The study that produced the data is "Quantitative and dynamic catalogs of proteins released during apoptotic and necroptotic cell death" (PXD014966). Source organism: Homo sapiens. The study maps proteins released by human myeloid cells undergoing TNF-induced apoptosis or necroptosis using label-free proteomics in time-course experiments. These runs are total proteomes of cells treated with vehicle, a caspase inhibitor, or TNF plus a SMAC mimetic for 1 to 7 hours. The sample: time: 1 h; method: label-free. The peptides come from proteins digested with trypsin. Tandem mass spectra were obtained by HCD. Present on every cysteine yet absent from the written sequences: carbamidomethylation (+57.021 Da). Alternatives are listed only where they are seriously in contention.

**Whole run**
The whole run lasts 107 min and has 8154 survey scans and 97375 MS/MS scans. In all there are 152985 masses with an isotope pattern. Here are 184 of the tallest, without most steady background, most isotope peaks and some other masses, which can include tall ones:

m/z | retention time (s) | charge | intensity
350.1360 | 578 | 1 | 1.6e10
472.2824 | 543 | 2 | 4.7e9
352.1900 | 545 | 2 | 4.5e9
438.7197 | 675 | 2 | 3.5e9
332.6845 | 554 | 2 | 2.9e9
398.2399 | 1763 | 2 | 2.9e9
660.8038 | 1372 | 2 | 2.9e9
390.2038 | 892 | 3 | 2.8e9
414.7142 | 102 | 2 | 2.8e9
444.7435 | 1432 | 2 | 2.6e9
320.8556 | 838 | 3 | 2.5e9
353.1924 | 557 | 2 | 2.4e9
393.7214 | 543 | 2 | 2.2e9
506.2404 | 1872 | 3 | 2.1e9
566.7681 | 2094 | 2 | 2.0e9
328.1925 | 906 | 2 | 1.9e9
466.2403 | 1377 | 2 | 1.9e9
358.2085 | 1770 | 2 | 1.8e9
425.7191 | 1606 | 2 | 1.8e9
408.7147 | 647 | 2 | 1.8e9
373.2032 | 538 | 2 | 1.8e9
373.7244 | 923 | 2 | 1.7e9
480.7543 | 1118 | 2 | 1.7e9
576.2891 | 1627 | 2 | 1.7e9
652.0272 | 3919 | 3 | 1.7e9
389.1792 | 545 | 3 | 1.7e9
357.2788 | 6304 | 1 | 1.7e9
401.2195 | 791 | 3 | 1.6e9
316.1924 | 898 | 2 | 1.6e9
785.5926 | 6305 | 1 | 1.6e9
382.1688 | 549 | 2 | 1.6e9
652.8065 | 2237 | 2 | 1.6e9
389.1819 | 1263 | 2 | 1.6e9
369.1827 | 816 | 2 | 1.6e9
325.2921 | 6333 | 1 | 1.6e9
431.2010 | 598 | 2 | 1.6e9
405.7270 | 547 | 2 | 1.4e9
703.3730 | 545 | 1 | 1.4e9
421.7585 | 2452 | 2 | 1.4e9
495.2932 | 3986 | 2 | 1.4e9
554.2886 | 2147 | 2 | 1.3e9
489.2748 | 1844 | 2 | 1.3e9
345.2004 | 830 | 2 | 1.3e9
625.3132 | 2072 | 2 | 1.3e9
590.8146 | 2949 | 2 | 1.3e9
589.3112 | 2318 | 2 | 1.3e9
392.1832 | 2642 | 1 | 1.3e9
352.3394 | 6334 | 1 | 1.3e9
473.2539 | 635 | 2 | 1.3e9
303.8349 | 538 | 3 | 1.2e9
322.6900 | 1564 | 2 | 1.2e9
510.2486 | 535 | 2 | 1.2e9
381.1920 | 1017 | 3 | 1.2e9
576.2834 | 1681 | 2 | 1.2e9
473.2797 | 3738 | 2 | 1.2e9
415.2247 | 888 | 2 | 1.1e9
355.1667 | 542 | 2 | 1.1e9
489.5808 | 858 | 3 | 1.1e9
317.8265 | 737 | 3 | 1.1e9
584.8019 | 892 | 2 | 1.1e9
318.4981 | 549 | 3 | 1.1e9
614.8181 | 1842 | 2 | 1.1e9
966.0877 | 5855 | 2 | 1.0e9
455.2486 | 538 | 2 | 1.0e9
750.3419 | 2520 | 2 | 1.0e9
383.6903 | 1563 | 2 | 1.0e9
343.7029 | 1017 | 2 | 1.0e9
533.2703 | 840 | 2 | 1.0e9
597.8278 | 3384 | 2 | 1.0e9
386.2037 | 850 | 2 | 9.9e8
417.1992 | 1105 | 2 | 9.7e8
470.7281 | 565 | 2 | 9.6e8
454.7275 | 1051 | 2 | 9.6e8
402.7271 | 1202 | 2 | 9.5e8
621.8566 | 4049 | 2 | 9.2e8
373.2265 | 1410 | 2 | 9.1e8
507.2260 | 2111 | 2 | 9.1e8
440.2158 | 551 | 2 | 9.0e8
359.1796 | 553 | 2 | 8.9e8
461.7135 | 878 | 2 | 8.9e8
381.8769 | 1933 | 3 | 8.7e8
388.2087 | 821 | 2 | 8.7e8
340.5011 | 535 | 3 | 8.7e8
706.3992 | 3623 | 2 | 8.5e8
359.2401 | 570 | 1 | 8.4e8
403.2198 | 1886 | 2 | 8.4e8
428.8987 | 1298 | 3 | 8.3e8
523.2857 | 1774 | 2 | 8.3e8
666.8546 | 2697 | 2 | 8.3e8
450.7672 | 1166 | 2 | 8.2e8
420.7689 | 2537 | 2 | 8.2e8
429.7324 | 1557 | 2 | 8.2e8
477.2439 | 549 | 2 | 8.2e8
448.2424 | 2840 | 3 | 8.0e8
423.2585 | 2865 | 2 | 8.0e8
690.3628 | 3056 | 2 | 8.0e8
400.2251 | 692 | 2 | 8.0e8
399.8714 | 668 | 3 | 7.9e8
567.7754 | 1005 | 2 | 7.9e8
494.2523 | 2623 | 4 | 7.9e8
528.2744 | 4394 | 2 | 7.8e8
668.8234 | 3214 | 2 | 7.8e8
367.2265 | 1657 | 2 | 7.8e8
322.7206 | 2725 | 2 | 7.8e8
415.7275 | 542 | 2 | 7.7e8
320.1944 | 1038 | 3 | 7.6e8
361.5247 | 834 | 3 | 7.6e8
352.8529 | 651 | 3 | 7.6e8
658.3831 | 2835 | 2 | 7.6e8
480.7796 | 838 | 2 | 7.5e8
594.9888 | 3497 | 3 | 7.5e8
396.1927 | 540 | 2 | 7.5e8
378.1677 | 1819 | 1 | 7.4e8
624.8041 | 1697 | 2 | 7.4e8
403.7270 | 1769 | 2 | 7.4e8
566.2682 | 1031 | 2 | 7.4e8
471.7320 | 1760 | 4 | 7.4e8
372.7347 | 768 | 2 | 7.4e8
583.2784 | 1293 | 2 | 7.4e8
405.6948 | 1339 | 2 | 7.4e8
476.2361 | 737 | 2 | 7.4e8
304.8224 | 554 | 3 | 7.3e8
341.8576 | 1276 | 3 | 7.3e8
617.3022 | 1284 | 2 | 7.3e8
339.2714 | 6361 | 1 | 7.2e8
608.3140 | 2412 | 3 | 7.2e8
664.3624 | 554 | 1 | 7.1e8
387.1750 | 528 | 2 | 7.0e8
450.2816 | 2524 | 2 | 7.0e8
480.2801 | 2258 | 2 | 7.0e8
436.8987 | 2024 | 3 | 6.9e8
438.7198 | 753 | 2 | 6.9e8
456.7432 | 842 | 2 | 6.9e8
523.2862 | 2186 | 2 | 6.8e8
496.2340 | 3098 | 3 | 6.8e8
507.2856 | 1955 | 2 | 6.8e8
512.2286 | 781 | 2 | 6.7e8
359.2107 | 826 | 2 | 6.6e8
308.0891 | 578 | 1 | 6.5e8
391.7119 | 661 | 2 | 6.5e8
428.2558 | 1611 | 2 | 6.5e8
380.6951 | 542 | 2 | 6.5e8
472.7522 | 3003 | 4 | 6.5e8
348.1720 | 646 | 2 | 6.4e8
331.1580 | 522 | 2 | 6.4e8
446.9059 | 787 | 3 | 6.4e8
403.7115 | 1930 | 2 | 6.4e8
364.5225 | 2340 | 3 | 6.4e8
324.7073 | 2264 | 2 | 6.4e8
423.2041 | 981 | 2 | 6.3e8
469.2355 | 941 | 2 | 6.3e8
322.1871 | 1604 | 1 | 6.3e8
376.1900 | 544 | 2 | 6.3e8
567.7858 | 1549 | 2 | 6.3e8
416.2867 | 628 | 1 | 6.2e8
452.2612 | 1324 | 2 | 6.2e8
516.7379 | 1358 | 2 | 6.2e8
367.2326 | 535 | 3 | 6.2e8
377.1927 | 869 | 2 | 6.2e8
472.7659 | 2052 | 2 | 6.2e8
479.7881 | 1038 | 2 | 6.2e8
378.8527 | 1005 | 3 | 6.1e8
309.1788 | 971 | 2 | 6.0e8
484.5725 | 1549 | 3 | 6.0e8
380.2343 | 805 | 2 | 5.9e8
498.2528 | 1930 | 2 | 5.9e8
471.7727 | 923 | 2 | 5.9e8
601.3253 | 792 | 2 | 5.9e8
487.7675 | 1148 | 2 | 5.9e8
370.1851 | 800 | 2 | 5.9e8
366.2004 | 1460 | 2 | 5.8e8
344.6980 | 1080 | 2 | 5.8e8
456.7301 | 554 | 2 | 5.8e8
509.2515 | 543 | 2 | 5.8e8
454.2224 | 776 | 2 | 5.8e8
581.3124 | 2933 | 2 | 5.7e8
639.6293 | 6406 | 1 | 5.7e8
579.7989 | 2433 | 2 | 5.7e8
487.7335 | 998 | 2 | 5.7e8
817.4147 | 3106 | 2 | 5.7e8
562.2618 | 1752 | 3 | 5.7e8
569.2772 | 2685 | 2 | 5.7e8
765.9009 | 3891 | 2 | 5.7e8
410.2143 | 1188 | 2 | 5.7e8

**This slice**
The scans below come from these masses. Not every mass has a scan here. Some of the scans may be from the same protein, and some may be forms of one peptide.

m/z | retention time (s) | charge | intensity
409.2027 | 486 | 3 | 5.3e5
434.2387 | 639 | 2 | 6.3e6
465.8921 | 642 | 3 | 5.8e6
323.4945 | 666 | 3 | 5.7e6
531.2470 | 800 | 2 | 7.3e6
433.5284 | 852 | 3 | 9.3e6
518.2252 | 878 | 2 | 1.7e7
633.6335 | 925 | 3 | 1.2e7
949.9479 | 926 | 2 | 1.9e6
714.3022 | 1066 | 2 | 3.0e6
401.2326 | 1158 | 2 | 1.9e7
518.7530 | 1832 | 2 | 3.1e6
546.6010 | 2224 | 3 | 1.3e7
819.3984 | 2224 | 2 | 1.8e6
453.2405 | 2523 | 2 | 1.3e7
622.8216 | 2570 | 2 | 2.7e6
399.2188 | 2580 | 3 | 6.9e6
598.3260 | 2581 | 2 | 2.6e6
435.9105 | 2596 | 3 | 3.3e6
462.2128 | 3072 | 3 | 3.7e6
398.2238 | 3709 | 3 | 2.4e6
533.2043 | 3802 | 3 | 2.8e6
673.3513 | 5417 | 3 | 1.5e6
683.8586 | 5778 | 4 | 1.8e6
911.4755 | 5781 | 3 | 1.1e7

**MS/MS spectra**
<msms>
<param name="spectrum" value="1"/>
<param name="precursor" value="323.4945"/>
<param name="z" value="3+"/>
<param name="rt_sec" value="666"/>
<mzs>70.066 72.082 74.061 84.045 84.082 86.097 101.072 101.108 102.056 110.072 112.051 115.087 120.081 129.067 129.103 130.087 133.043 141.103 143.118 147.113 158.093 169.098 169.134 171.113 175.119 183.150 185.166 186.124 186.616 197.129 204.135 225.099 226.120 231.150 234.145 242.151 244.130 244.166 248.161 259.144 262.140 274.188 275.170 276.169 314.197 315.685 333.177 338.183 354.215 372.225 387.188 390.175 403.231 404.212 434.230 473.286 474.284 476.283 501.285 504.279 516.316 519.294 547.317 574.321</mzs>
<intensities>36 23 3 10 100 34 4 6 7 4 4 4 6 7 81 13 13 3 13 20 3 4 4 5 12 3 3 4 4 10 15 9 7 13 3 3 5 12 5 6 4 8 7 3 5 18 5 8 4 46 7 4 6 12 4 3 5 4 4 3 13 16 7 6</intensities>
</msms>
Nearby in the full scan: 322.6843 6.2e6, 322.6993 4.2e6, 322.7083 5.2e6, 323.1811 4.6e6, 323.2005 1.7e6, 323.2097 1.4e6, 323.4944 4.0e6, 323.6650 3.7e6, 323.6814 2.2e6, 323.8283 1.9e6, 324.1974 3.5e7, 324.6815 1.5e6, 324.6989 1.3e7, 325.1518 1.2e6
Peptide: SHLEPEEK
ID confidence: low, 50%
Source protein: HIRA-interacting protein 3 (HIRIP3, Q9BW71), if the peptide is right
Matched peaks:
84.082 → Imm-K-NH3
129.103 → y1-H2O
70.066 → Imm-P
86.097 → Imm-L/I
147.113 → y1
130.087 → y1-NH3
84.045 → Imm-E-H2O
225.099 → b2
338.183 → b3
102.056 → Imm-E
387.188 → y3-H2O
101.108 → Imm-K
110.072 → Imm-H
74.061 → y1^2+

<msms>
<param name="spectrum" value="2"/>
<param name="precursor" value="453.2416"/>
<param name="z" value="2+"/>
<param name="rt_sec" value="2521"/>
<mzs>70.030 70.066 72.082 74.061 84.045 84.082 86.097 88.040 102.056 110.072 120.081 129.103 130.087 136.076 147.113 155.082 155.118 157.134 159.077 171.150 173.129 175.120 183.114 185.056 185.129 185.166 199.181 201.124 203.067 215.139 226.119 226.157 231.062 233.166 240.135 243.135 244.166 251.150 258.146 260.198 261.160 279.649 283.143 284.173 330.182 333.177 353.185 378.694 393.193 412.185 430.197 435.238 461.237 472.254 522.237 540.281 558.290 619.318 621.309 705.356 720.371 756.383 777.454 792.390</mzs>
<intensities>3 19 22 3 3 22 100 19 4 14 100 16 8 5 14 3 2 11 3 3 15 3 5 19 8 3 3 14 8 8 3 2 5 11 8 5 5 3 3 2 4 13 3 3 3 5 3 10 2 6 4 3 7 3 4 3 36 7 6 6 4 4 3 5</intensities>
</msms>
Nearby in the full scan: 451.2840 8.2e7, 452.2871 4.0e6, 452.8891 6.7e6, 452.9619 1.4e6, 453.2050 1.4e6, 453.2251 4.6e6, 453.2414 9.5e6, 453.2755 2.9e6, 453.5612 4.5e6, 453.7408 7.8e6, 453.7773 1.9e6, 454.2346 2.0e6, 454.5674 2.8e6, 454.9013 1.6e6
Peptide: LSFPGAGEK
ID confidence: high, 99%
Source protein: Ras-related protein Rab-44 (RAB44, Q7Z6P3)
Matched peaks:
86.097 → Imm-L/I
120.081 → Imm-F
558.290 → y6
84.082 → Imm-K-NH3
70.066 → Imm-P
129.103 → y1-H2O
173.129 → a2
147.113 → y1
201.124 → b2
279.649 → y6^2+
130.087 → y1-NH3
461.237 → y5
412.185 → PGAGE internal
705.356 → y7
333.177 → y3
183.114 → b2-H2O
792.390 → y8
102.056 → Imm-E
330.182 → b3-H2O
283.143 → PGAG internal
226.119 → PGA internal
540.281 → y6-H2O
84.045 → Imm-E-H2O
353.185 → y7^2+
258.146 → y2-H2O
155.082 → PG internal

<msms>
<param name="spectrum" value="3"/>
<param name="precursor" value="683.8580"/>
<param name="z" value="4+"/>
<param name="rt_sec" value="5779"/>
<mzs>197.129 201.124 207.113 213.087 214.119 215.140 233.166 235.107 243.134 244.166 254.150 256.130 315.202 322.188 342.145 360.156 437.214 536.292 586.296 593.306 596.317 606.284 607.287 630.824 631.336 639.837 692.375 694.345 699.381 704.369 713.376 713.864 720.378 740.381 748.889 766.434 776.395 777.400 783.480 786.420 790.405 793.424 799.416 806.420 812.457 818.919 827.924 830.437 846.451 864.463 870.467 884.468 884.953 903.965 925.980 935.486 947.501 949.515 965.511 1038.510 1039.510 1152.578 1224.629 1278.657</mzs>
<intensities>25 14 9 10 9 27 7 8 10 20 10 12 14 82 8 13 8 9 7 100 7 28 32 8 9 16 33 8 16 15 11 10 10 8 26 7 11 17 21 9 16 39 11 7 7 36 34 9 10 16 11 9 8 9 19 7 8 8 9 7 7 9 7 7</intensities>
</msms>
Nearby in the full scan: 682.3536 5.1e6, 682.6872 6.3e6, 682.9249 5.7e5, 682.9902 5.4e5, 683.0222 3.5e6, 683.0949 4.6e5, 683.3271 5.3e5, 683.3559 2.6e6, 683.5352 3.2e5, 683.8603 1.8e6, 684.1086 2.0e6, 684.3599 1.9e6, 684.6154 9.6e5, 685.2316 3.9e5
Peptide: TSFLHLLHQNSFATGLTATVGVDFR
ID confidence: high, 99%
Source protein: Ras-related protein Rab-44 (RAB44, Q7Z6P3)
Matched peaks:
593.306 → y5
322.188 → y2
793.424 → y7
818.919 → b15-H2O^2+
827.924 → b15^2+
692.375 → y6
215.140 → LT internal
748.889 → b13^2+
197.129 → LT-H2O internal
925.980 → b17-H2O^2+
864.463 → y8
639.837 → b11^2+
790.405 → b14-H2O^2+
699.381 → b6
704.369 → b12-H2O^2+
201.124 → TV internal
776.395 → y7-NH3
713.376 → b12^2+
799.416 → b14^2+
846.451 → y8-H2O
884.468 → b16^2+
536.292 → y4
207.113 → SF-CO internal
965.511 → y9
947.501 → y9-H2O
630.824 → b11-H2O^2+
949.515 → b8
235.107 → SF internal
437.214 → y3
740.381 → b13-NH3^2+
1278.657 → b11
812.457 → b7
596.317 → b10^2+
586.296 → b5

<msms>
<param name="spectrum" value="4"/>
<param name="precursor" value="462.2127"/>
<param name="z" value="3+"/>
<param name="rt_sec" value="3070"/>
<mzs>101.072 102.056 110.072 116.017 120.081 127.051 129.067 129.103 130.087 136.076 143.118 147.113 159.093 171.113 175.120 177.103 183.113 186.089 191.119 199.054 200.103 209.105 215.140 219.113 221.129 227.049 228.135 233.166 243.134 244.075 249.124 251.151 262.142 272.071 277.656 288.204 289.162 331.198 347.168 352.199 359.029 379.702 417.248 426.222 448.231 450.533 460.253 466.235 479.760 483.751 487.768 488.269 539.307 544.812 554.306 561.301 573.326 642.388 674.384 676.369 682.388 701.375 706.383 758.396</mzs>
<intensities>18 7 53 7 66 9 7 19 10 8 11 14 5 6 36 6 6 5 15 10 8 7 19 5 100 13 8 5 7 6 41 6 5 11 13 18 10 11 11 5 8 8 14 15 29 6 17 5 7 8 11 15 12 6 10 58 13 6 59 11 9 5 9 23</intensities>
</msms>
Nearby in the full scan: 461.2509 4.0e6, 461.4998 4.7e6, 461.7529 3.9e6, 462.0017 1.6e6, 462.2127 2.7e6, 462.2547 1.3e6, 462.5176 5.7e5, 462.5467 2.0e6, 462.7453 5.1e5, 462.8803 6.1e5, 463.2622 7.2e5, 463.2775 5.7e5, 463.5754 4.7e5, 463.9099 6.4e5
Peptide: CQ[Ammonia-loss]FAHGFHELR
ID confidence: medium, 75%
Source protein: mRNA decay activator protein ZFP36L2 (ZFP36L2, P47974), if the peptide is right
Matched peaks:
120.081 → Imm-F
110.072 → Imm-H
175.120 → y1
448.231 → y7^2+
758.396 → y6
288.204 → y2
417.248 → y3
277.656 → y4^2+
272.071 → b2
554.306 → y4
483.751 → y8^2+
379.702 → y6^2+
102.056 → Imm-E
244.075 → a2
701.375 → y5

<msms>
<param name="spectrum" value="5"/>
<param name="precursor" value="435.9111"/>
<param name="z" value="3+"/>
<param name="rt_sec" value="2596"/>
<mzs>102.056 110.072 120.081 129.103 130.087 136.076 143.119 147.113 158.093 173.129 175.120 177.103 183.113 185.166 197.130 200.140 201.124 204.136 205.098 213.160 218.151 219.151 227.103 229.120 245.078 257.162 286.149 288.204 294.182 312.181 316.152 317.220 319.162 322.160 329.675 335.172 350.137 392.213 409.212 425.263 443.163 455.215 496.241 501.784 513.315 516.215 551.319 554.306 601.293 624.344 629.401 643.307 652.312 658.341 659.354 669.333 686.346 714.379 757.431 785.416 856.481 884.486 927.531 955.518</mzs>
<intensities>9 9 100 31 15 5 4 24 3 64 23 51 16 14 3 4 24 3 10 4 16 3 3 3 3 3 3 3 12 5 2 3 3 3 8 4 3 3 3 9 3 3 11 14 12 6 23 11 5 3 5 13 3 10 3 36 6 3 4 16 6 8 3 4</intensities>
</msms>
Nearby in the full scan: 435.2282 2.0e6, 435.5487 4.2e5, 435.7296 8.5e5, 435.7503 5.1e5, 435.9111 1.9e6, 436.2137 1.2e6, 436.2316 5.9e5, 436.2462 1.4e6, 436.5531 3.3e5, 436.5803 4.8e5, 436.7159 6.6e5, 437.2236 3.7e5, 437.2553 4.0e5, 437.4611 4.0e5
Peptide: GFVTREDLAVAK
ID confidence: fairly high, 90%
Source protein: Ras-related protein Rab-44 (RAB44, Q7Z6P3)
Matched peaks:
120.081 → Imm-F
177.103 → a2
129.103 → y1-H2O
147.113 → y1
201.124 → y2-NH3
551.319 → y10^2+
218.151 → y2
130.087 → y1-NH3
501.784 → y9^2+
205.098 → b2
102.056 → Imm-E
884.486 → y8-NH3
200.140 → y2-H2O
317.220 → y3
229.120 → DL internal
245.078 → ED internal

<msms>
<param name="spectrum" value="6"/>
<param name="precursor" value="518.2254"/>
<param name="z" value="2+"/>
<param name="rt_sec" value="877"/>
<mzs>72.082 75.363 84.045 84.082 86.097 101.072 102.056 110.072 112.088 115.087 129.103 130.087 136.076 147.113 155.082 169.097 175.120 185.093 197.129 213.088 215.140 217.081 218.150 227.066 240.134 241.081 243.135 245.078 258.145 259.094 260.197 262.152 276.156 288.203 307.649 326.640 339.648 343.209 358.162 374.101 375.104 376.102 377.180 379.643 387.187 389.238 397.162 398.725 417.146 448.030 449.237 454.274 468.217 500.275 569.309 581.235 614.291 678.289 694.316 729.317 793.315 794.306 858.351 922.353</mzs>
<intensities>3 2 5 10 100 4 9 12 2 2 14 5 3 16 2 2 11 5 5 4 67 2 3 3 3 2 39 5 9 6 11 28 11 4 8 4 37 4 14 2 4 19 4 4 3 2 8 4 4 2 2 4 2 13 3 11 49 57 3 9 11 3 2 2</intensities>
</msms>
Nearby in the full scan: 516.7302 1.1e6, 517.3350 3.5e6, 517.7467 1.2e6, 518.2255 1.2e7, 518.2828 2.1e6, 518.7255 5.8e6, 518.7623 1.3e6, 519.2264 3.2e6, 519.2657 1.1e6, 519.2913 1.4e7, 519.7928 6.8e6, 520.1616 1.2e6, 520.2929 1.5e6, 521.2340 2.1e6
Peptide: LEDPGM[Oxidation]DSR
ID confidence: high, 99%
Source protein: Ras-related protein Rab-44 (RAB44, Q7Z6P3)
Matched peaks:
86.097 → Imm-L/I
215.140 → a2
678.289 → y6
614.291 → y6-CH4SO
243.135 → b2
339.648 → y6^2+
262.152 → y2
358.162 → b3
175.120 → y1
581.235 → y5
793.315 → y7
102.056 → Imm-E
729.317 → y7-CH4SO
397.162 → y7^2+
307.649 → y6-CH4SO^2+
84.045 → Imm-E-H2O
185.093 → DP-CO internal
245.078 → ED internal
417.146 → DPGM[Oxidation] internal
377.180 → y3
213.088 → DP internal
227.066 → ED-H2O internal
217.081 → ED-CO internal
155.082 → PG internal
922.353 → y8
112.088 → Imm-R-NH3

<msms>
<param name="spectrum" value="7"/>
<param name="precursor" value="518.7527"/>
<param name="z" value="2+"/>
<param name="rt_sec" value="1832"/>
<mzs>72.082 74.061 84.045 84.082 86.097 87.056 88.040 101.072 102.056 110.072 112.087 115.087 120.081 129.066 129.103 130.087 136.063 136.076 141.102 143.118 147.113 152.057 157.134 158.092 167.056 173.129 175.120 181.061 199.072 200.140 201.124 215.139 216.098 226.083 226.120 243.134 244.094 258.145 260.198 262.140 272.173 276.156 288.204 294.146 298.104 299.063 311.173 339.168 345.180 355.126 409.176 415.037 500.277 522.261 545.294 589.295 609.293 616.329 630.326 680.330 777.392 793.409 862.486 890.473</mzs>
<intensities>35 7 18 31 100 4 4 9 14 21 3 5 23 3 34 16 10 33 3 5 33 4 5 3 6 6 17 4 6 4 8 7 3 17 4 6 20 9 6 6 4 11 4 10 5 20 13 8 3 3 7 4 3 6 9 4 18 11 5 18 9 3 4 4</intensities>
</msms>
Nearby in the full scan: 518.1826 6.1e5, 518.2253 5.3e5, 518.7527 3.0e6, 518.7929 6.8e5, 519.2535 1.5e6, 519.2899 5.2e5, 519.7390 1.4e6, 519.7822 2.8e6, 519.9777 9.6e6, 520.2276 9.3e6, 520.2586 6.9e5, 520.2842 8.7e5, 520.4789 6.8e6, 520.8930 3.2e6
Peptide: ENIASLM[Oxidation]DK
ID confidence: high, 99%
Source protein: Serine/threonine-protein kinase VRK1 (VRK1, Q99986)
Matched peaks:
86.097 → Imm-L/I
129.103 → y1-H2O
147.113 → y1
84.082 → Imm-K-NH3
244.094 → b2
609.293 → y5
84.045 → Imm-E-H2O
680.330 → y6
226.083 → b2-H2O
130.087 → y1-NH3
102.056 → a1
616.329 → y6-CH4SO
545.294 → y5-CH4SO
339.168 → b3-H2O
409.176 → y3
262.140 → y2
522.261 → y4
88.040 → Imm-D
87.056 → Imm-N
216.098 → a2
345.180 → y3-CH4SO
793.409 → y7

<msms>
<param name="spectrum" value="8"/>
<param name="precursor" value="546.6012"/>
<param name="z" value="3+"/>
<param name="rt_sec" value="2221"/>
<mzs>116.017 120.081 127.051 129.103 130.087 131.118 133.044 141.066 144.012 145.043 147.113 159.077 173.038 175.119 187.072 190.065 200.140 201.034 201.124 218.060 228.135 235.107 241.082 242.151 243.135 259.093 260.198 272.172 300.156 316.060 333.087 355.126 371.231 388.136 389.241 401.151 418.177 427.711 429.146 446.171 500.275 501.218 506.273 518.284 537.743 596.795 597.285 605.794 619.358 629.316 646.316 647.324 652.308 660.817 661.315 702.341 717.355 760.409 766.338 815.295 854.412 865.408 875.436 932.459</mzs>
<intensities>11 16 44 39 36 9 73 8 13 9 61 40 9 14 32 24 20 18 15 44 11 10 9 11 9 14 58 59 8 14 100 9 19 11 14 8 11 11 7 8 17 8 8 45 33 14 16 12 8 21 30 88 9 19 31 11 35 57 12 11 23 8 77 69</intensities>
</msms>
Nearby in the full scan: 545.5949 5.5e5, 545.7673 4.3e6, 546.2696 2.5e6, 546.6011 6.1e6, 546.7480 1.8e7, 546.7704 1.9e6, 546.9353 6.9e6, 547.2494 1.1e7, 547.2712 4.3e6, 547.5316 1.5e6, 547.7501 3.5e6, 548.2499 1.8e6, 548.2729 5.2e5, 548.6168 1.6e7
Peptide: DALQQDLHATGSEPR
ID confidence: high, 99%
Source protein: Ras-related protein Rab-44 (RAB44, Q7Z6P3)
Matched peaks:
272.172 → y2
159.077 → a2
717.355 → y7
187.072 → b2
661.315 → y12-NH3^2+
646.316 → y6
854.412 → y8
660.817 → y12-H2O^2+
597.285 → y11-NH3^2+
596.795 → y11-H2O^2+
175.119 → y1
605.794 → y11^2+
427.711 → y8^2+
300.156 → b3
Likely also present: CGDLEEELK (2+, m/z 546.75): y1 147.113, b2 218.060, y2 260.198, b3 333.087, y3 389.241, b4 446.171, y4 518.284, y5 647.324, y6 760.409, y7 875.436, y8 932.459

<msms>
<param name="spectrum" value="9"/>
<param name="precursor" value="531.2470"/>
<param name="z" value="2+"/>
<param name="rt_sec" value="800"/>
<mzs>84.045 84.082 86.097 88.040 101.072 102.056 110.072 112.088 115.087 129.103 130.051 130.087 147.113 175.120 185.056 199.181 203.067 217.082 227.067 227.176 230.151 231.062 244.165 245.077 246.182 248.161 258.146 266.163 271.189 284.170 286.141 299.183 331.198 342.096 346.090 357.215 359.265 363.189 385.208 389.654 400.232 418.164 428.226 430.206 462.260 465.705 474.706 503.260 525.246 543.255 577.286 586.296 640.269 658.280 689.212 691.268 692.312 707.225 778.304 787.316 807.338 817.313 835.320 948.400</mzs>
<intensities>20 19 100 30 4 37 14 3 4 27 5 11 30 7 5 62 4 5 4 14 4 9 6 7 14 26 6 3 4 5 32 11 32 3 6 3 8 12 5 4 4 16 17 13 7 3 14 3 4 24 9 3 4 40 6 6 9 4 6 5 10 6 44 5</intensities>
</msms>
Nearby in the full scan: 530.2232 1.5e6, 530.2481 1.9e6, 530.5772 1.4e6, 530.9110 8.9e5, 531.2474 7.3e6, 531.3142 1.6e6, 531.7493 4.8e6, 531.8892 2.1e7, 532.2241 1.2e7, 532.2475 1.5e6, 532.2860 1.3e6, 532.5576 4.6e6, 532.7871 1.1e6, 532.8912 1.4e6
Peptide: LLGSCCSHK
ID confidence: high, 99%
Source protein: HIRA-interacting protein 3 (HIRIP3, Q9BW71)
Matched peaks:
86.097 → Imm-L/I
199.181 → a2
835.320 → y7
147.113 → y1
129.103 → y1-H2O
84.082 → Imm-K-NH3
418.164 → y7^2+
227.176 → b2
474.706 → y8^2+
110.072 → Imm-H
130.087 → y1-NH3
817.313 → y7-H2O
691.268 → y5
778.304 → y6
258.146 → LGS internal
284.170 → y2
948.400 → y8
389.654 → y6^2+
266.163 → y2-H2O
465.705 → y8-H2O^2+
Likely also present: RAAEDDEDDDVDTK (3+, m/z 531.89): y2 248.161, b3 299.183, y3 363.189, b4 428.226, y4 462.260, b5 543.255, y5 577.286, b6 658.280, y6 692.312, y7 807.338

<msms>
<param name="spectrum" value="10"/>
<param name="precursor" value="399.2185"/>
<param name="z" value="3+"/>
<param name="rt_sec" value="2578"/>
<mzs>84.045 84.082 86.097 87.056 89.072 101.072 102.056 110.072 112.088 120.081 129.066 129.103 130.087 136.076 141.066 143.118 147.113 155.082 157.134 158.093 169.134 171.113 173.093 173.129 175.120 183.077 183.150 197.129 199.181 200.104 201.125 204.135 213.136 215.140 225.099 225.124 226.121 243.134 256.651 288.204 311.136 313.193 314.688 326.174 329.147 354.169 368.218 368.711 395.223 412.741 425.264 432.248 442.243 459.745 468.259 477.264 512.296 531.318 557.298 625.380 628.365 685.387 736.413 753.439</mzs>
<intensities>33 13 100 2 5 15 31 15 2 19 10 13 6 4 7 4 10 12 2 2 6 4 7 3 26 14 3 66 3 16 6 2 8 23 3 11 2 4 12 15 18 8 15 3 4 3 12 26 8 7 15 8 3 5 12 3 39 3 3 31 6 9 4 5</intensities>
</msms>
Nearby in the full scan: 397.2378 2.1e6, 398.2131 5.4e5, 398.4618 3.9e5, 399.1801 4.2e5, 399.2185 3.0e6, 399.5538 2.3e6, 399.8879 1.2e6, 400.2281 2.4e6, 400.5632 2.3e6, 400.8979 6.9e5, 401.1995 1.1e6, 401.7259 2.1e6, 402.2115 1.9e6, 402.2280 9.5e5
Peptide: ELEAQLSHLR
ID confidence: high, 99%
Source protein: Ras-related protein Rab-44 (RAB44, Q7Z6P3)
Matched peaks:
86.097 → Imm-L/I
512.296 → y4
84.045 → Imm-E-H2O
102.056 → a1
625.380 → y5
368.711 → y6-NH3^2+
175.120 → y1
215.140 → a2
311.136 → EAQ-H2O internal
200.104 → AQ internal
110.072 → Imm-H
101.072 → Imm-Q
288.204 → y2
425.264 → y3
368.218 → y6-H2O^2+
468.259 → y8-H2O^2+
256.651 → y4^2+
225.124 → b2-H2O
213.136 → y3^2+
313.193 → y5^2+
412.741 → y7^2+
201.125 → LS internal
753.439 → y6
329.147 → EAQ internal
243.134 → b2
736.413 → y6-NH3
173.129 → LS-CO internal
354.169 → b3-H2O
225.099 → SH internal
477.264 → y8^2+
158.093 → y1-NH3
112.088 → Imm-R-NH3

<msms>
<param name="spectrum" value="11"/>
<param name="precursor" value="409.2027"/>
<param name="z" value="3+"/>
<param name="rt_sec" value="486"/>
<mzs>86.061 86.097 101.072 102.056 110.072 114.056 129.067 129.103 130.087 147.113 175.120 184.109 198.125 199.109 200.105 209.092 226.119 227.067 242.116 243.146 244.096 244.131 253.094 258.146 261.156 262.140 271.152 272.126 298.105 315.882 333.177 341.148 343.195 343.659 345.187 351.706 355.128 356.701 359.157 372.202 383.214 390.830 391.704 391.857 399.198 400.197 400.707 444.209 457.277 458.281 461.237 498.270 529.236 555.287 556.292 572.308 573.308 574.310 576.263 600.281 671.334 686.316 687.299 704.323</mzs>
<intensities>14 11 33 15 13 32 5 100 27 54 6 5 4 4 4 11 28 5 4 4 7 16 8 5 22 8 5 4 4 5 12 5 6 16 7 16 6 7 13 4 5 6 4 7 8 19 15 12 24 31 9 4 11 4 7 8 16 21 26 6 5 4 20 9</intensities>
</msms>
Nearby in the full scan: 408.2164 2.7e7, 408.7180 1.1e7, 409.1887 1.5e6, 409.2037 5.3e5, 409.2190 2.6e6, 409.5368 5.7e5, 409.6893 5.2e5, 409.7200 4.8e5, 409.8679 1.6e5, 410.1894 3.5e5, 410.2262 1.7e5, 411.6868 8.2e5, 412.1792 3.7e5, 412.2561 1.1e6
Peptide: RNEEAQVHDK
ID confidence: high, 99%
Source protein: tRNA-splicing endonuclease subunit Sen2 (TSEN2, Q8NCE0)
Matched peaks:
129.103 → y1-H2O
147.113 → y1
101.072 → Imm-Q
130.087 → y1-NH3
400.197 → b3
244.131 → y2-H2O
102.056 → Imm-E
110.072 → Imm-H
529.236 → b4
262.140 → y2
399.198 → y3
600.281 → b5
271.152 → b2
498.270 → y4
200.105 → y3^2+
372.202 → a3

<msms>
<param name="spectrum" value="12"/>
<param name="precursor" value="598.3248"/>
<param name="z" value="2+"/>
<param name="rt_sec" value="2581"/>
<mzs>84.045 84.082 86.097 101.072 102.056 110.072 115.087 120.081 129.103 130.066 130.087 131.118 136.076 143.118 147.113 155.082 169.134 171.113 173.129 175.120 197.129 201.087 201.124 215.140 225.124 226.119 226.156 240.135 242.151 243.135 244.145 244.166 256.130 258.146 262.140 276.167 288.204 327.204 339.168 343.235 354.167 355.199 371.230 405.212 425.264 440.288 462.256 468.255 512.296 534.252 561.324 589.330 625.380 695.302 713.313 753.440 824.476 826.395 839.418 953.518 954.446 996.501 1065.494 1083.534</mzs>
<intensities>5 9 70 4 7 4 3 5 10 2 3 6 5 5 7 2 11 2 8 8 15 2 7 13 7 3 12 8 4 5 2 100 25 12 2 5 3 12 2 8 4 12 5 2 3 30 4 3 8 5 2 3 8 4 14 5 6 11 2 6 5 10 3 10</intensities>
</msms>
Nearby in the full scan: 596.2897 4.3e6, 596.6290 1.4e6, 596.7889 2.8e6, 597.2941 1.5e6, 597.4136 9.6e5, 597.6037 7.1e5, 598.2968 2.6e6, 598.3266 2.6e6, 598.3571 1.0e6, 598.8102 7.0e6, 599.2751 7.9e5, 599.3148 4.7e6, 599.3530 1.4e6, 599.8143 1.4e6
Same neutral mass as scan 10, at another charge and at about the same time. Shared peaks include scan 10's b2, y1, y2, y3, y4, y5 and y6.
Peptide: ELEAQLSHLR
ID confidence: high, 99%
Source protein: Ras-related protein Rab-44 (RAB44, Q7Z6P3)
Matched peaks:
86.097 → Imm-L/I
215.140 → a2
512.296 → y4
625.380 → y5
175.120 → y1
225.124 → b2-H2O
102.056 → a1
824.476 → y7
953.518 → y8
243.135 → b2
753.440 → y6
84.045 → Imm-E-H2O
110.072 → Imm-H
354.167 → b3-H2O
101.072 → Imm-Q
288.204 → y2
425.264 → y3
468.255 → y8-H2O^2+

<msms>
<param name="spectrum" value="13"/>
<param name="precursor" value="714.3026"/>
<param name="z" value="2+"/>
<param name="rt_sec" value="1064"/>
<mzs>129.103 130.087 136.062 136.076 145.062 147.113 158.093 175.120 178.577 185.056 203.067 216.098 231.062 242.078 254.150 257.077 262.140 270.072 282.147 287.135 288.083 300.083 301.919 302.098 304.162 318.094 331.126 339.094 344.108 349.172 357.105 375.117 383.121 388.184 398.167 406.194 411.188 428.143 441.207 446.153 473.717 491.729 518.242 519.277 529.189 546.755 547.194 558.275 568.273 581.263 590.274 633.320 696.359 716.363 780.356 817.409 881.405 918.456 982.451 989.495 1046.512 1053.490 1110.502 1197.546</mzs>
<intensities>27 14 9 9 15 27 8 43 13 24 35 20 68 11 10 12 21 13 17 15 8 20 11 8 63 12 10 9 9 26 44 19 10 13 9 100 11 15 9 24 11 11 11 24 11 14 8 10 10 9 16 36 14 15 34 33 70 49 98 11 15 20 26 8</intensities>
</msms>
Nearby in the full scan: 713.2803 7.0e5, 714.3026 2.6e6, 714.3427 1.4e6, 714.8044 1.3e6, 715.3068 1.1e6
Peptide: DDSGATTM[Oxidation]NIGSDK
ID confidence: high, 99%
Source protein: Coiled-coil domain-containing protein 43 (CCDC43, Q96MW1)
Matched peaks:
406.194 → y4
982.451 → y9
881.405 → y8
231.062 → b2
918.456 → y9-CH4SO
357.105 → b4-H2O
633.320 → y6
203.067 → a2
780.356 → y7
817.409 → y8-CH4SO
129.103 → y1-H2O
147.113 → y1
349.172 → y3
1110.502 → y11
519.277 → y5
446.153 → b5
262.140 → y2
1053.490 → y10
300.083 → b3-H2O
216.098 → SGA internal
375.117 → b4
590.274 → y12-H2O^2+
145.062 → SG internal
428.143 → b5-H2O
1046.512 → y11-CH4SO
716.363 → y7-CH4SO
130.087 → y1-NH3
546.755 → y11-H2O^2+
388.184 → y4-H2O
318.094 → b3
989.495 → y10-CH4SO
491.729 → y9^2+
518.242 → y10-H2O^2+
529.189 → b6-H2O
331.126 → DSGA internal
441.207 → y8^2+
1197.546 → y12
547.194 → b6

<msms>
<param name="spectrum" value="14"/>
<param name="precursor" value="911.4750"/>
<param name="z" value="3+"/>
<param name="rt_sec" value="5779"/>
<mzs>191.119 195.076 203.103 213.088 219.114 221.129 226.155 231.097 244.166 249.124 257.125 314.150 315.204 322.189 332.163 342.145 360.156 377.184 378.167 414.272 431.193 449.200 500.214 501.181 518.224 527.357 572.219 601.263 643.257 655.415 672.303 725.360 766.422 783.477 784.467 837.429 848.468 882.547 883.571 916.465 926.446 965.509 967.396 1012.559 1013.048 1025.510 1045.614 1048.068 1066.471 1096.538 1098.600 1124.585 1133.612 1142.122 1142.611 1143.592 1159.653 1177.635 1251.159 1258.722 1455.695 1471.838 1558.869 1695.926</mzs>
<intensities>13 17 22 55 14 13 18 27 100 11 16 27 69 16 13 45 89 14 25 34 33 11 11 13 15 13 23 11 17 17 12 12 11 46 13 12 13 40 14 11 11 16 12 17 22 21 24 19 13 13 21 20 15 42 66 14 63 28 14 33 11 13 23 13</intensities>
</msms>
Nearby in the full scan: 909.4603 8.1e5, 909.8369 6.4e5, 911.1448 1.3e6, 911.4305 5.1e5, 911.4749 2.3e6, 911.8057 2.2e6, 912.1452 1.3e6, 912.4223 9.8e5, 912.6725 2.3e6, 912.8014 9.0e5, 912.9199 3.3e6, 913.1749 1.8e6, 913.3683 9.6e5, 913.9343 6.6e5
Peptide: ETFASTASQLHSNVVNYVQQIVAPK selected as M+1
ID confidence: fairly high, 90%
Matched peaks:
244.166 → y2
360.156 → b3-H2O
315.204 → y3
1142.611 → y10-NH3
1159.653 → y10
213.088 → b2-H2O
783.477 → y7
1142.122 → y21^2+
882.547 → y8
414.272 → y4
431.193 → b4-H2O
1258.722 → y11
1177.635 → y22^2+
231.097 → b2
378.167 → b3
1045.614 → y9
1558.869 → y14
203.103 → a2
1098.600 → y20^2+
1048.068 → y19^2+
226.155 → y2-H2O
655.415 → y6
1012.559 → y18^2+
257.125 → QQ internal
1133.612 → y21-NH3^2+
518.224 → b5-H2O
1251.159 → y23^2+
377.184 → VNY internal
219.114 → FA internal
221.129 → TF-CO internal
1695.926 → y15
848.468 → y15^2+
527.357 → y5
191.119 → FA-CO internal
1471.838 → y13
249.124 → TF internal
1455.695 → b14-H2O
449.200 → b4

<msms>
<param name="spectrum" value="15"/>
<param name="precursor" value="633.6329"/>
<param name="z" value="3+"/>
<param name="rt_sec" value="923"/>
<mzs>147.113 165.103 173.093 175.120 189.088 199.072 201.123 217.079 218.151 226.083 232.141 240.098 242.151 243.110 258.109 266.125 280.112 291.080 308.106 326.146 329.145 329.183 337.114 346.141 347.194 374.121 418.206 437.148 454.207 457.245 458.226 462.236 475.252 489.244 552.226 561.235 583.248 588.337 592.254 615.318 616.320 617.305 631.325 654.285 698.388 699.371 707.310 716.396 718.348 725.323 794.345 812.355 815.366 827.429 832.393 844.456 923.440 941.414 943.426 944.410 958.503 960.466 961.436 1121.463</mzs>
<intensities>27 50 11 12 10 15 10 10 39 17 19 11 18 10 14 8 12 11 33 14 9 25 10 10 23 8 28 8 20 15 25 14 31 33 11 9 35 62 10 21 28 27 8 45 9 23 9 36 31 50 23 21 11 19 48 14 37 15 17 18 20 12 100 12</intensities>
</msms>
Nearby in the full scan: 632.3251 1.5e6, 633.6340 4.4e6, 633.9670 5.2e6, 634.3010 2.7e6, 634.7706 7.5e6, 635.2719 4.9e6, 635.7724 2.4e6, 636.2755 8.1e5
Peptide: STHQEAASENQQLQEAK
ID confidence: high, 99%
Source protein: Ras-related protein Rab-44 (RAB44, Q7Z6P3)
Matched peaks:
588.337 → y5
725.323 → b7
654.285 → b6
218.151 → y2
716.396 → y6
583.248 → b5
475.252 → y4
147.113 → y1
329.183 → y3-H2O
458.226 → y4-NH3
699.371 → y6-NH3
794.345 → b8-H2O
347.194 → y3
812.355 → b8
454.207 → b4
958.503 → y8
827.429 → y7-NH3
242.151 → QL internal
457.245 → y4-H2O
326.146 → b3
844.456 → y7
258.109 → QE internal
240.098 → QE-H2O internal
243.110 → NQ internal
592.254 → b11^2+
201.123 → y2-NH3
189.088 → b2
707.310 → b7-H2O
329.145 → QEA internal
698.388 → y6-H2O
266.125 → HQ internal

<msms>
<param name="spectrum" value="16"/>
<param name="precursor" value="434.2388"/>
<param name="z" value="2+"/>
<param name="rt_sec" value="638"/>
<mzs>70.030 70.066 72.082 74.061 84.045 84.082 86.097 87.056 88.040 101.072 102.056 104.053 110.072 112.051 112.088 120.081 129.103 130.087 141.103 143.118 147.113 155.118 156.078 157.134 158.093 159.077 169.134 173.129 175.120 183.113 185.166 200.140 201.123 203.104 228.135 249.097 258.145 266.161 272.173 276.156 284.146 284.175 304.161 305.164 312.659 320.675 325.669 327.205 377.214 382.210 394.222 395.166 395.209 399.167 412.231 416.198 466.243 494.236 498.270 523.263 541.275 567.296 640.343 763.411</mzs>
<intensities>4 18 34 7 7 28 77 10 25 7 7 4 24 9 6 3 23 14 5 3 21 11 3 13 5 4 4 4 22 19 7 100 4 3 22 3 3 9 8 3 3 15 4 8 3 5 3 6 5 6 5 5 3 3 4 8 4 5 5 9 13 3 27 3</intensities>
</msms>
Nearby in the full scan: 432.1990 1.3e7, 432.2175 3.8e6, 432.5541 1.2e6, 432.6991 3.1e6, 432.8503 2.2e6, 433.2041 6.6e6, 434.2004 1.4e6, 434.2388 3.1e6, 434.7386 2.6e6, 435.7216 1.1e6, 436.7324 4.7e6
Peptide: NLVEQHK
ID confidence: high, 99%
Source protein: Peroxisomal biogenesis factor 3 (PEX3, P56589)
Matched peaks:
200.140 → a2
86.097 → Imm-L/I
72.082 → Imm-V
84.082 → Imm-K-NH3
640.343 → y5
110.072 → Imm-H
129.103 → y1-H2O
228.135 → b2
147.113 → y1
284.175 → y2
130.087 → y1-NH3
541.275 → y4
87.056 → a1
266.161 → y2-H2O
523.263 → y4-H2O
101.072 → Imm-Q
102.056 → Imm-E
84.045 → Imm-E-H2O
327.205 → b3
377.214 → y6^2+
494.236 → VEQH internal
320.675 → y5^2+
394.222 → y3-H2O
395.166 → EQH internal
412.231 → y3
395.209 → y3-NH3

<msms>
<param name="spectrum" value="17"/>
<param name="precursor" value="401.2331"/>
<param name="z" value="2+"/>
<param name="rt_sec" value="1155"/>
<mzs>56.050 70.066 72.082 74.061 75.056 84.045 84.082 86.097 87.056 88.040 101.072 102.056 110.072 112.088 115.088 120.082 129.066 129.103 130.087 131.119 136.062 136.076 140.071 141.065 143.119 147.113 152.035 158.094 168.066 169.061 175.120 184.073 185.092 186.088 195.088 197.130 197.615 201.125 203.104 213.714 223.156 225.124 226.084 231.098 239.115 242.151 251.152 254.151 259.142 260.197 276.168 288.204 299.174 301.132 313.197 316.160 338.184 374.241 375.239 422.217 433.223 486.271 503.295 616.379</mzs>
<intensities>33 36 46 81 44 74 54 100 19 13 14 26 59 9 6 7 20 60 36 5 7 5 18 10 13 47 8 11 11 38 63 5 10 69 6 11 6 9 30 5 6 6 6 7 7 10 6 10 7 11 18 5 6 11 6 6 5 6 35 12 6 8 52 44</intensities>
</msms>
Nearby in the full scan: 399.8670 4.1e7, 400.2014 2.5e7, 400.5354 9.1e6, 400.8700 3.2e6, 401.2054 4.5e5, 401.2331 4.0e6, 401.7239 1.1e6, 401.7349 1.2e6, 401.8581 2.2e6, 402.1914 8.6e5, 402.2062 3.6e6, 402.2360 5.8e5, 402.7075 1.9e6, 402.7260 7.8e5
Peptide: GQLQVTR
ID confidence: medium, 80%
Source protein: Ras-related protein Rab-44 (RAB44, Q7Z6P3), if the peptide is right
Matched peaks:
86.097 → Imm-L/I
74.061 → Imm-T
84.045 → Imm-Q-NH3
186.088 → b2
175.120 → y1
503.295 → y4
72.082 → Imm-V
616.379 → y5
169.061 → b2-NH3
375.239 → y3
276.168 → y2
101.072 → Imm-Q
158.094 → a2
112.088 → Imm-R-NH3
486.271 → y4-NH3
259.142 → y2-NH3
299.174 → b3

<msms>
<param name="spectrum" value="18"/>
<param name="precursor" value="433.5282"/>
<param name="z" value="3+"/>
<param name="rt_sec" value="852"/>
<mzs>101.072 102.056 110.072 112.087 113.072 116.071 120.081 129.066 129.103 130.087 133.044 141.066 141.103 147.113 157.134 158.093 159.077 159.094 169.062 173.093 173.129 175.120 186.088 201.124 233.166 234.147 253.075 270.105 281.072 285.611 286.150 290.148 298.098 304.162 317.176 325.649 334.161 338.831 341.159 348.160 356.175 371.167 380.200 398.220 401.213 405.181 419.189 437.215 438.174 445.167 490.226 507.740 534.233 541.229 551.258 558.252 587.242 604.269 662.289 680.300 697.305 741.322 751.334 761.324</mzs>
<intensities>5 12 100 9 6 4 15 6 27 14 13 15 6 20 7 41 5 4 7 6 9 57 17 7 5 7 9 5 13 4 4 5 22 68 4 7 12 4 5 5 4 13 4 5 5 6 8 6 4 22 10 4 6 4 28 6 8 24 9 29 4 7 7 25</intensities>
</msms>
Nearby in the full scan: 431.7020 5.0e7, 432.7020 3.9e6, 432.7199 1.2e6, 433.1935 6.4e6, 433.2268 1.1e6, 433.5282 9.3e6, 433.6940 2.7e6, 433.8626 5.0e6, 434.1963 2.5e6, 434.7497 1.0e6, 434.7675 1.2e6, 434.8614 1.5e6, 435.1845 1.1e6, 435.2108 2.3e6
Peptide: CHFIHNADER
ID confidence: high, 99%
Source protein: mRNA decay activator protein ZFP36L2 (ZFP36L2, P47974)
Matched peaks:
110.072 → Imm-H
304.162 → y2
175.120 → y1
158.093 → y1-NH3
604.269 → y5
298.098 → b2
445.167 → b3
186.088 → NA internal
120.081 → Imm-F
371.167 → y6^2+
133.044 → a1
102.056 → Imm-E
490.226 → y4
112.087 → Imm-R-NH3
587.242 → y5-NH3
419.189 → y3
741.322 → y6
558.252 → b4
405.181 → b6^2+
270.105 → a2
348.160 → b5^2+
398.220 → HFI internal
438.174 → HNAD internal
286.150 → y2-H2O

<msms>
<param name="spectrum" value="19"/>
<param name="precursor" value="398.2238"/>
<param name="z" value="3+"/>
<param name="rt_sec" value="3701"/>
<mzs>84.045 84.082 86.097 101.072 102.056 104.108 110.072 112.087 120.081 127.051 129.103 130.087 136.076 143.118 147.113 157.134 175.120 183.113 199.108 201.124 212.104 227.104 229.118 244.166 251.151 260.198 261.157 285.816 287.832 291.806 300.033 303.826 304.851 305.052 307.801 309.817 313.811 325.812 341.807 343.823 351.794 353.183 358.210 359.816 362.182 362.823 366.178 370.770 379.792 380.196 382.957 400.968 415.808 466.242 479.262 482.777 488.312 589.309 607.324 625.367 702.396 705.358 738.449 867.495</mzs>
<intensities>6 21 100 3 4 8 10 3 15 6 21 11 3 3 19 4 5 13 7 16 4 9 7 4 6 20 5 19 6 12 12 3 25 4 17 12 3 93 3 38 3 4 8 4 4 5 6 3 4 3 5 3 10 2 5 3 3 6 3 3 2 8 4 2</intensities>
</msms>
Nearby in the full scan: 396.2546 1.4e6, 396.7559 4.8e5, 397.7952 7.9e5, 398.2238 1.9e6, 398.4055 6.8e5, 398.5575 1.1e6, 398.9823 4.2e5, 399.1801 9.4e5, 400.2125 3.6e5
Peptide: LDPELHLDIK
ID confidence: high, 99%
Source protein: Interleukin enhancer-binding factor 2 (ILF2, Q12905)
Matched peaks:
86.097 → Imm-L/I
129.103 → y1-H2O
84.082 → Imm-K-NH3
260.198 → y2
147.113 → y1
201.124 → a2
130.087 → y1-NH3
110.072 → Imm-H
705.358 → b6
229.118 → b2
366.178 → HLD internal
84.045 → Imm-E-H2O
479.262 → LHLD internal
353.183 → b6^2+
738.449 → y6
102.056 → Imm-E
362.182 → ELH-H2O internal
488.312 → y4
625.367 → y5
482.777 → y8^2+
380.196 → ELH internal
867.495 → y7

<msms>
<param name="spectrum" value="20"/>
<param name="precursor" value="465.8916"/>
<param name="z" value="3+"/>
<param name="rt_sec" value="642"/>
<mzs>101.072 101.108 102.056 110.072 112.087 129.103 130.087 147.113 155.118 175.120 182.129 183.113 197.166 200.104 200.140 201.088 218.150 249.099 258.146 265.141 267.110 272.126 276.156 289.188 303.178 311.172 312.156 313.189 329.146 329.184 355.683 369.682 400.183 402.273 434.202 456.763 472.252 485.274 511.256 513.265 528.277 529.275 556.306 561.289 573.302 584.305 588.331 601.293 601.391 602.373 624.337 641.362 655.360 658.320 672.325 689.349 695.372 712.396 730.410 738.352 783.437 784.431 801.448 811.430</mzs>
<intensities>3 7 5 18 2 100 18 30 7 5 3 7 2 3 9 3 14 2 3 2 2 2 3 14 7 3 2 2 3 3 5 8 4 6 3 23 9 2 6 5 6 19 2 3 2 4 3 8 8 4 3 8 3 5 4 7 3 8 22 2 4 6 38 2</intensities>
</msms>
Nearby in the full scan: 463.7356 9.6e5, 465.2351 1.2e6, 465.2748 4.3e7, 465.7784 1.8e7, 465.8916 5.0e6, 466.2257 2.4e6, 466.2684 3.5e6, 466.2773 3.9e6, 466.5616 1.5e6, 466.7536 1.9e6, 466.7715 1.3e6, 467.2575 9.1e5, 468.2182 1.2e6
Peptide: RLSDEHEPEQR
ID confidence: high, 99%
Source protein: Lariat debranching enzyme (DBR1, Q9UK59)
Matched peaks:
529.275 → y4
110.072 → Imm-H
472.252 → b4
601.293 → b5
369.682 → b6^2+
303.178 → y2
175.120 → y1
658.320 → y5
102.056 → Imm-E
434.202 → b7^2+
101.072 → Imm-Q
265.141 → y4^2+
573.302 → a5
112.087 → Imm-R-NH3
738.352 → b6

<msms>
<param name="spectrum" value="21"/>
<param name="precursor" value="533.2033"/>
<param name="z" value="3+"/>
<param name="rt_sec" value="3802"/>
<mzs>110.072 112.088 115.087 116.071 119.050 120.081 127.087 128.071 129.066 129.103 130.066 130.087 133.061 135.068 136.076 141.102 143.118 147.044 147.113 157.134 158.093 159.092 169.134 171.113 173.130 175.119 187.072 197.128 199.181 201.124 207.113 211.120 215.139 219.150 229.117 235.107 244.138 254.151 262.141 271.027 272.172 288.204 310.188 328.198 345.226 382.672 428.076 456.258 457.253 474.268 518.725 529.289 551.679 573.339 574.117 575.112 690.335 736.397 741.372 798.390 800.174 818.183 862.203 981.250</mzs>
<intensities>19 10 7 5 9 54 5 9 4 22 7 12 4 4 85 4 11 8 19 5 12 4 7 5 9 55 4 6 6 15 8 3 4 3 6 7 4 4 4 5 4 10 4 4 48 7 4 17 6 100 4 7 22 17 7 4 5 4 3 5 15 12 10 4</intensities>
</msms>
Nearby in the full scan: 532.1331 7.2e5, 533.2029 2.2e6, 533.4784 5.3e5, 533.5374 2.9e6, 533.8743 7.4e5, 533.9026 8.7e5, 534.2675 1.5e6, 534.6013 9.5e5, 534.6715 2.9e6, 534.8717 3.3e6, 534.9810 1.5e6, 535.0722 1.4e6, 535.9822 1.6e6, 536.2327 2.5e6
Peptide: DQGTYEDYVEGLR with an iron(III) ion in place of three protons (+52.911 Da); the site is not settled
ID confidence: fairly high, 90%
Source protein: Myosin light polypeptide 6 (MYL6, P60660)
Matched peaks:
474.268 → y4
136.076 → Imm-Y
175.119 → y1
345.226 → y3
573.339 → y5
456.258 → y4-H2O
201.124 → VE-CO internal
158.093 → y1-NH3
143.118 → GL-CO internal
112.088 → Imm-R-NH3
862.203 → b7
288.204 → y2
229.117 → VE internal
171.113 → GL internal
187.072 → EG internal
328.198 → y3-NH3
736.397 → y6

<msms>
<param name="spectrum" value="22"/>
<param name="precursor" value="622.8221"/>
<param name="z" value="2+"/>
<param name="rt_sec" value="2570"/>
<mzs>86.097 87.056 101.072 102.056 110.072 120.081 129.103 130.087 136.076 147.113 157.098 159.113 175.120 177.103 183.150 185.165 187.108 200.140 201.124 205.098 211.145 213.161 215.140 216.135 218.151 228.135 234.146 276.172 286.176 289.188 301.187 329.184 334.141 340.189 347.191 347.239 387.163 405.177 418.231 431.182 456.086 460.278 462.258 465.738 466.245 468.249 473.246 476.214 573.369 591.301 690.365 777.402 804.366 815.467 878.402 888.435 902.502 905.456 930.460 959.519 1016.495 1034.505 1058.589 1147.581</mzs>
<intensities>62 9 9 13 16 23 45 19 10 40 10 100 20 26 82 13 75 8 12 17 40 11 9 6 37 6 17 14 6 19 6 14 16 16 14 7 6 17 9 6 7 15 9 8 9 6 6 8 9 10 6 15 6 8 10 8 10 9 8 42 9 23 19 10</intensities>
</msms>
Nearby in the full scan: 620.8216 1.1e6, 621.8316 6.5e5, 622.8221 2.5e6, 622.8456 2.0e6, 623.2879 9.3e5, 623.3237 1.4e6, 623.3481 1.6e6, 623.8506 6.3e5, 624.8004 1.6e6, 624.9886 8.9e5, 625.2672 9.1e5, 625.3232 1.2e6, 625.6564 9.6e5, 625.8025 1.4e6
Peptide: PLEQSVEDLSK
ID confidence: high, 99%
Source protein: Formin-like protein 1 (FMNL1, O95466)
Matched peaks:
183.150 → a2
86.097 → Imm-L/I
129.103 → y1-H2O
211.145 → b2
147.113 → y1
1034.505 → y9
130.087 → y1-NH3
234.146 → y2
340.189 → b3
777.402 → y7
102.056 → Imm-E
591.301 → y5
1147.581 → y10
462.258 → y4
101.072 → Imm-Q
1016.495 → y9-H2O
905.456 → y8
888.435 → y8-NH3
468.249 → b4
216.135 → y2-H2O
690.365 → y6

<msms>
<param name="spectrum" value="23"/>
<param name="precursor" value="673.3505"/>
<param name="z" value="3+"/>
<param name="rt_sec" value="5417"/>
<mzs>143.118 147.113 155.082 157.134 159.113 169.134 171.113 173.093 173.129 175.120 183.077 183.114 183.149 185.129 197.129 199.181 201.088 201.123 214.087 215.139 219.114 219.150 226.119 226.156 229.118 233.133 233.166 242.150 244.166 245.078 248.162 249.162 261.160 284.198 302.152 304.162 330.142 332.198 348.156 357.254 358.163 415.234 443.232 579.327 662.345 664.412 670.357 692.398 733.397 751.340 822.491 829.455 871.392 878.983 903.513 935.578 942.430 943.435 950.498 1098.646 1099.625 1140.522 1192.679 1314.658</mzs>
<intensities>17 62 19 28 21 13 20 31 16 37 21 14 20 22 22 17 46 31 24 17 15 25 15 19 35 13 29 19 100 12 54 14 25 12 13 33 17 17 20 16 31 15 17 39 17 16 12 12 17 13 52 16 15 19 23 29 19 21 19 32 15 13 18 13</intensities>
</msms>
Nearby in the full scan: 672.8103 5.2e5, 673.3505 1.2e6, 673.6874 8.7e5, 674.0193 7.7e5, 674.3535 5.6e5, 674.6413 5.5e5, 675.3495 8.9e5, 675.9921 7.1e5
Peptide: EAFLAFM[Oxidation]EQLGTGHLLPK
ID confidence: high, 99%
Source protein: Ras-related protein Rab-44 (RAB44, Q7Z6P3)
Matched peaks:
244.166 → y2
147.113 → y1
822.491 → y8
201.088 → b2
173.093 → a2
935.578 → y9
183.077 → b2-H2O
348.156 → b3
226.156 → y2-H2O
1192.679 → y11
332.198 → AFL internal
330.142 → b3-H2O
443.232 → b4-H2O
357.254 → y3
664.412 → y6
670.357 → y12^2+

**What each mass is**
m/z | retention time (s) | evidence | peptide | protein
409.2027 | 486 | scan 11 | RNEEAQVHDK | TSEN2
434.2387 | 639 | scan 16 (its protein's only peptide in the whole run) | NLVEQHK | PEX3 (rests on one peptide)
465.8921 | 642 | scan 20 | RLSDEHEPEQR | DBR1
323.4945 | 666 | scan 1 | SHLEPEEK (uncertain) | HIRIP3, if the peptide is right
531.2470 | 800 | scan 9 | LLGSCCSHK | HIRIP3
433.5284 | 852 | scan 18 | CHFIHNADER | ZFP36L2
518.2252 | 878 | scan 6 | LEDPGM[Oxidation]DSR | RAB44
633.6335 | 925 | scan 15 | STHQEAASENQQLQEAK | RAB44
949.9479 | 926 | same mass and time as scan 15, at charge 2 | STHQEAASENQQLQEAK | RAB44
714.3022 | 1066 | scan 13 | DDSGATTM[Oxidation]NIGSDK | CCDC43
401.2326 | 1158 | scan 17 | GQLQVTR (uncertain) | RAB44, if the peptide is right
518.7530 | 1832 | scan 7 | ENIASLM[Oxidation]DK | VRK1
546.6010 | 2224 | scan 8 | DALQQDLHATGSEPR | RAB44
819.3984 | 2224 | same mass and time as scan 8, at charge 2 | DALQQDLHATGSEPR | RAB44
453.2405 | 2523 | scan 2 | LSFPGAGEK | RAB44
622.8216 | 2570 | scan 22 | PLEQSVEDLSK | FMNL1
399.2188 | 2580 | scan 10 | ELEAQLSHLR | RAB44
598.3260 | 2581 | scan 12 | ELEAQLSHLR | RAB44
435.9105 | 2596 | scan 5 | GFVTREDLAVAK | RAB44
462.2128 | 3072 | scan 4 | CQ[Ammonia-loss]FAHGFHELR (uncertain) | ZFP36L2, if the peptide is right
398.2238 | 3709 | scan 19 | LDPELHLDIK | ILF2
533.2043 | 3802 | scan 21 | DQGTYEDYVEGLR with an iron(III) ion in place of three protons (+52.911 Da) (unlocalised) | MYL6
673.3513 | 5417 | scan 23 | EAFLAFM[Oxidation]EQLGTGHLLPK | RAB44
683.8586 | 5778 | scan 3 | TSFLHLLHQNSFATGLTATVGVDFR | RAB44
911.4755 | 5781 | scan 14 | ETFASTASQLHSNVVNYVQQIVAPK selected as M+1 | -

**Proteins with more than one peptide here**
- Scans 2, 3, 5, 6, 8, 10, 12, 15 and 23: 8 peptides of Ras-related protein Rab-44 (RAB44, Q7Z6P3). These scans cover residues 61-72, 148-165, 276-302, 338-346, 587-601, 801-809 and 847-871 of its 1021 residues. Scan 17 may belong here too.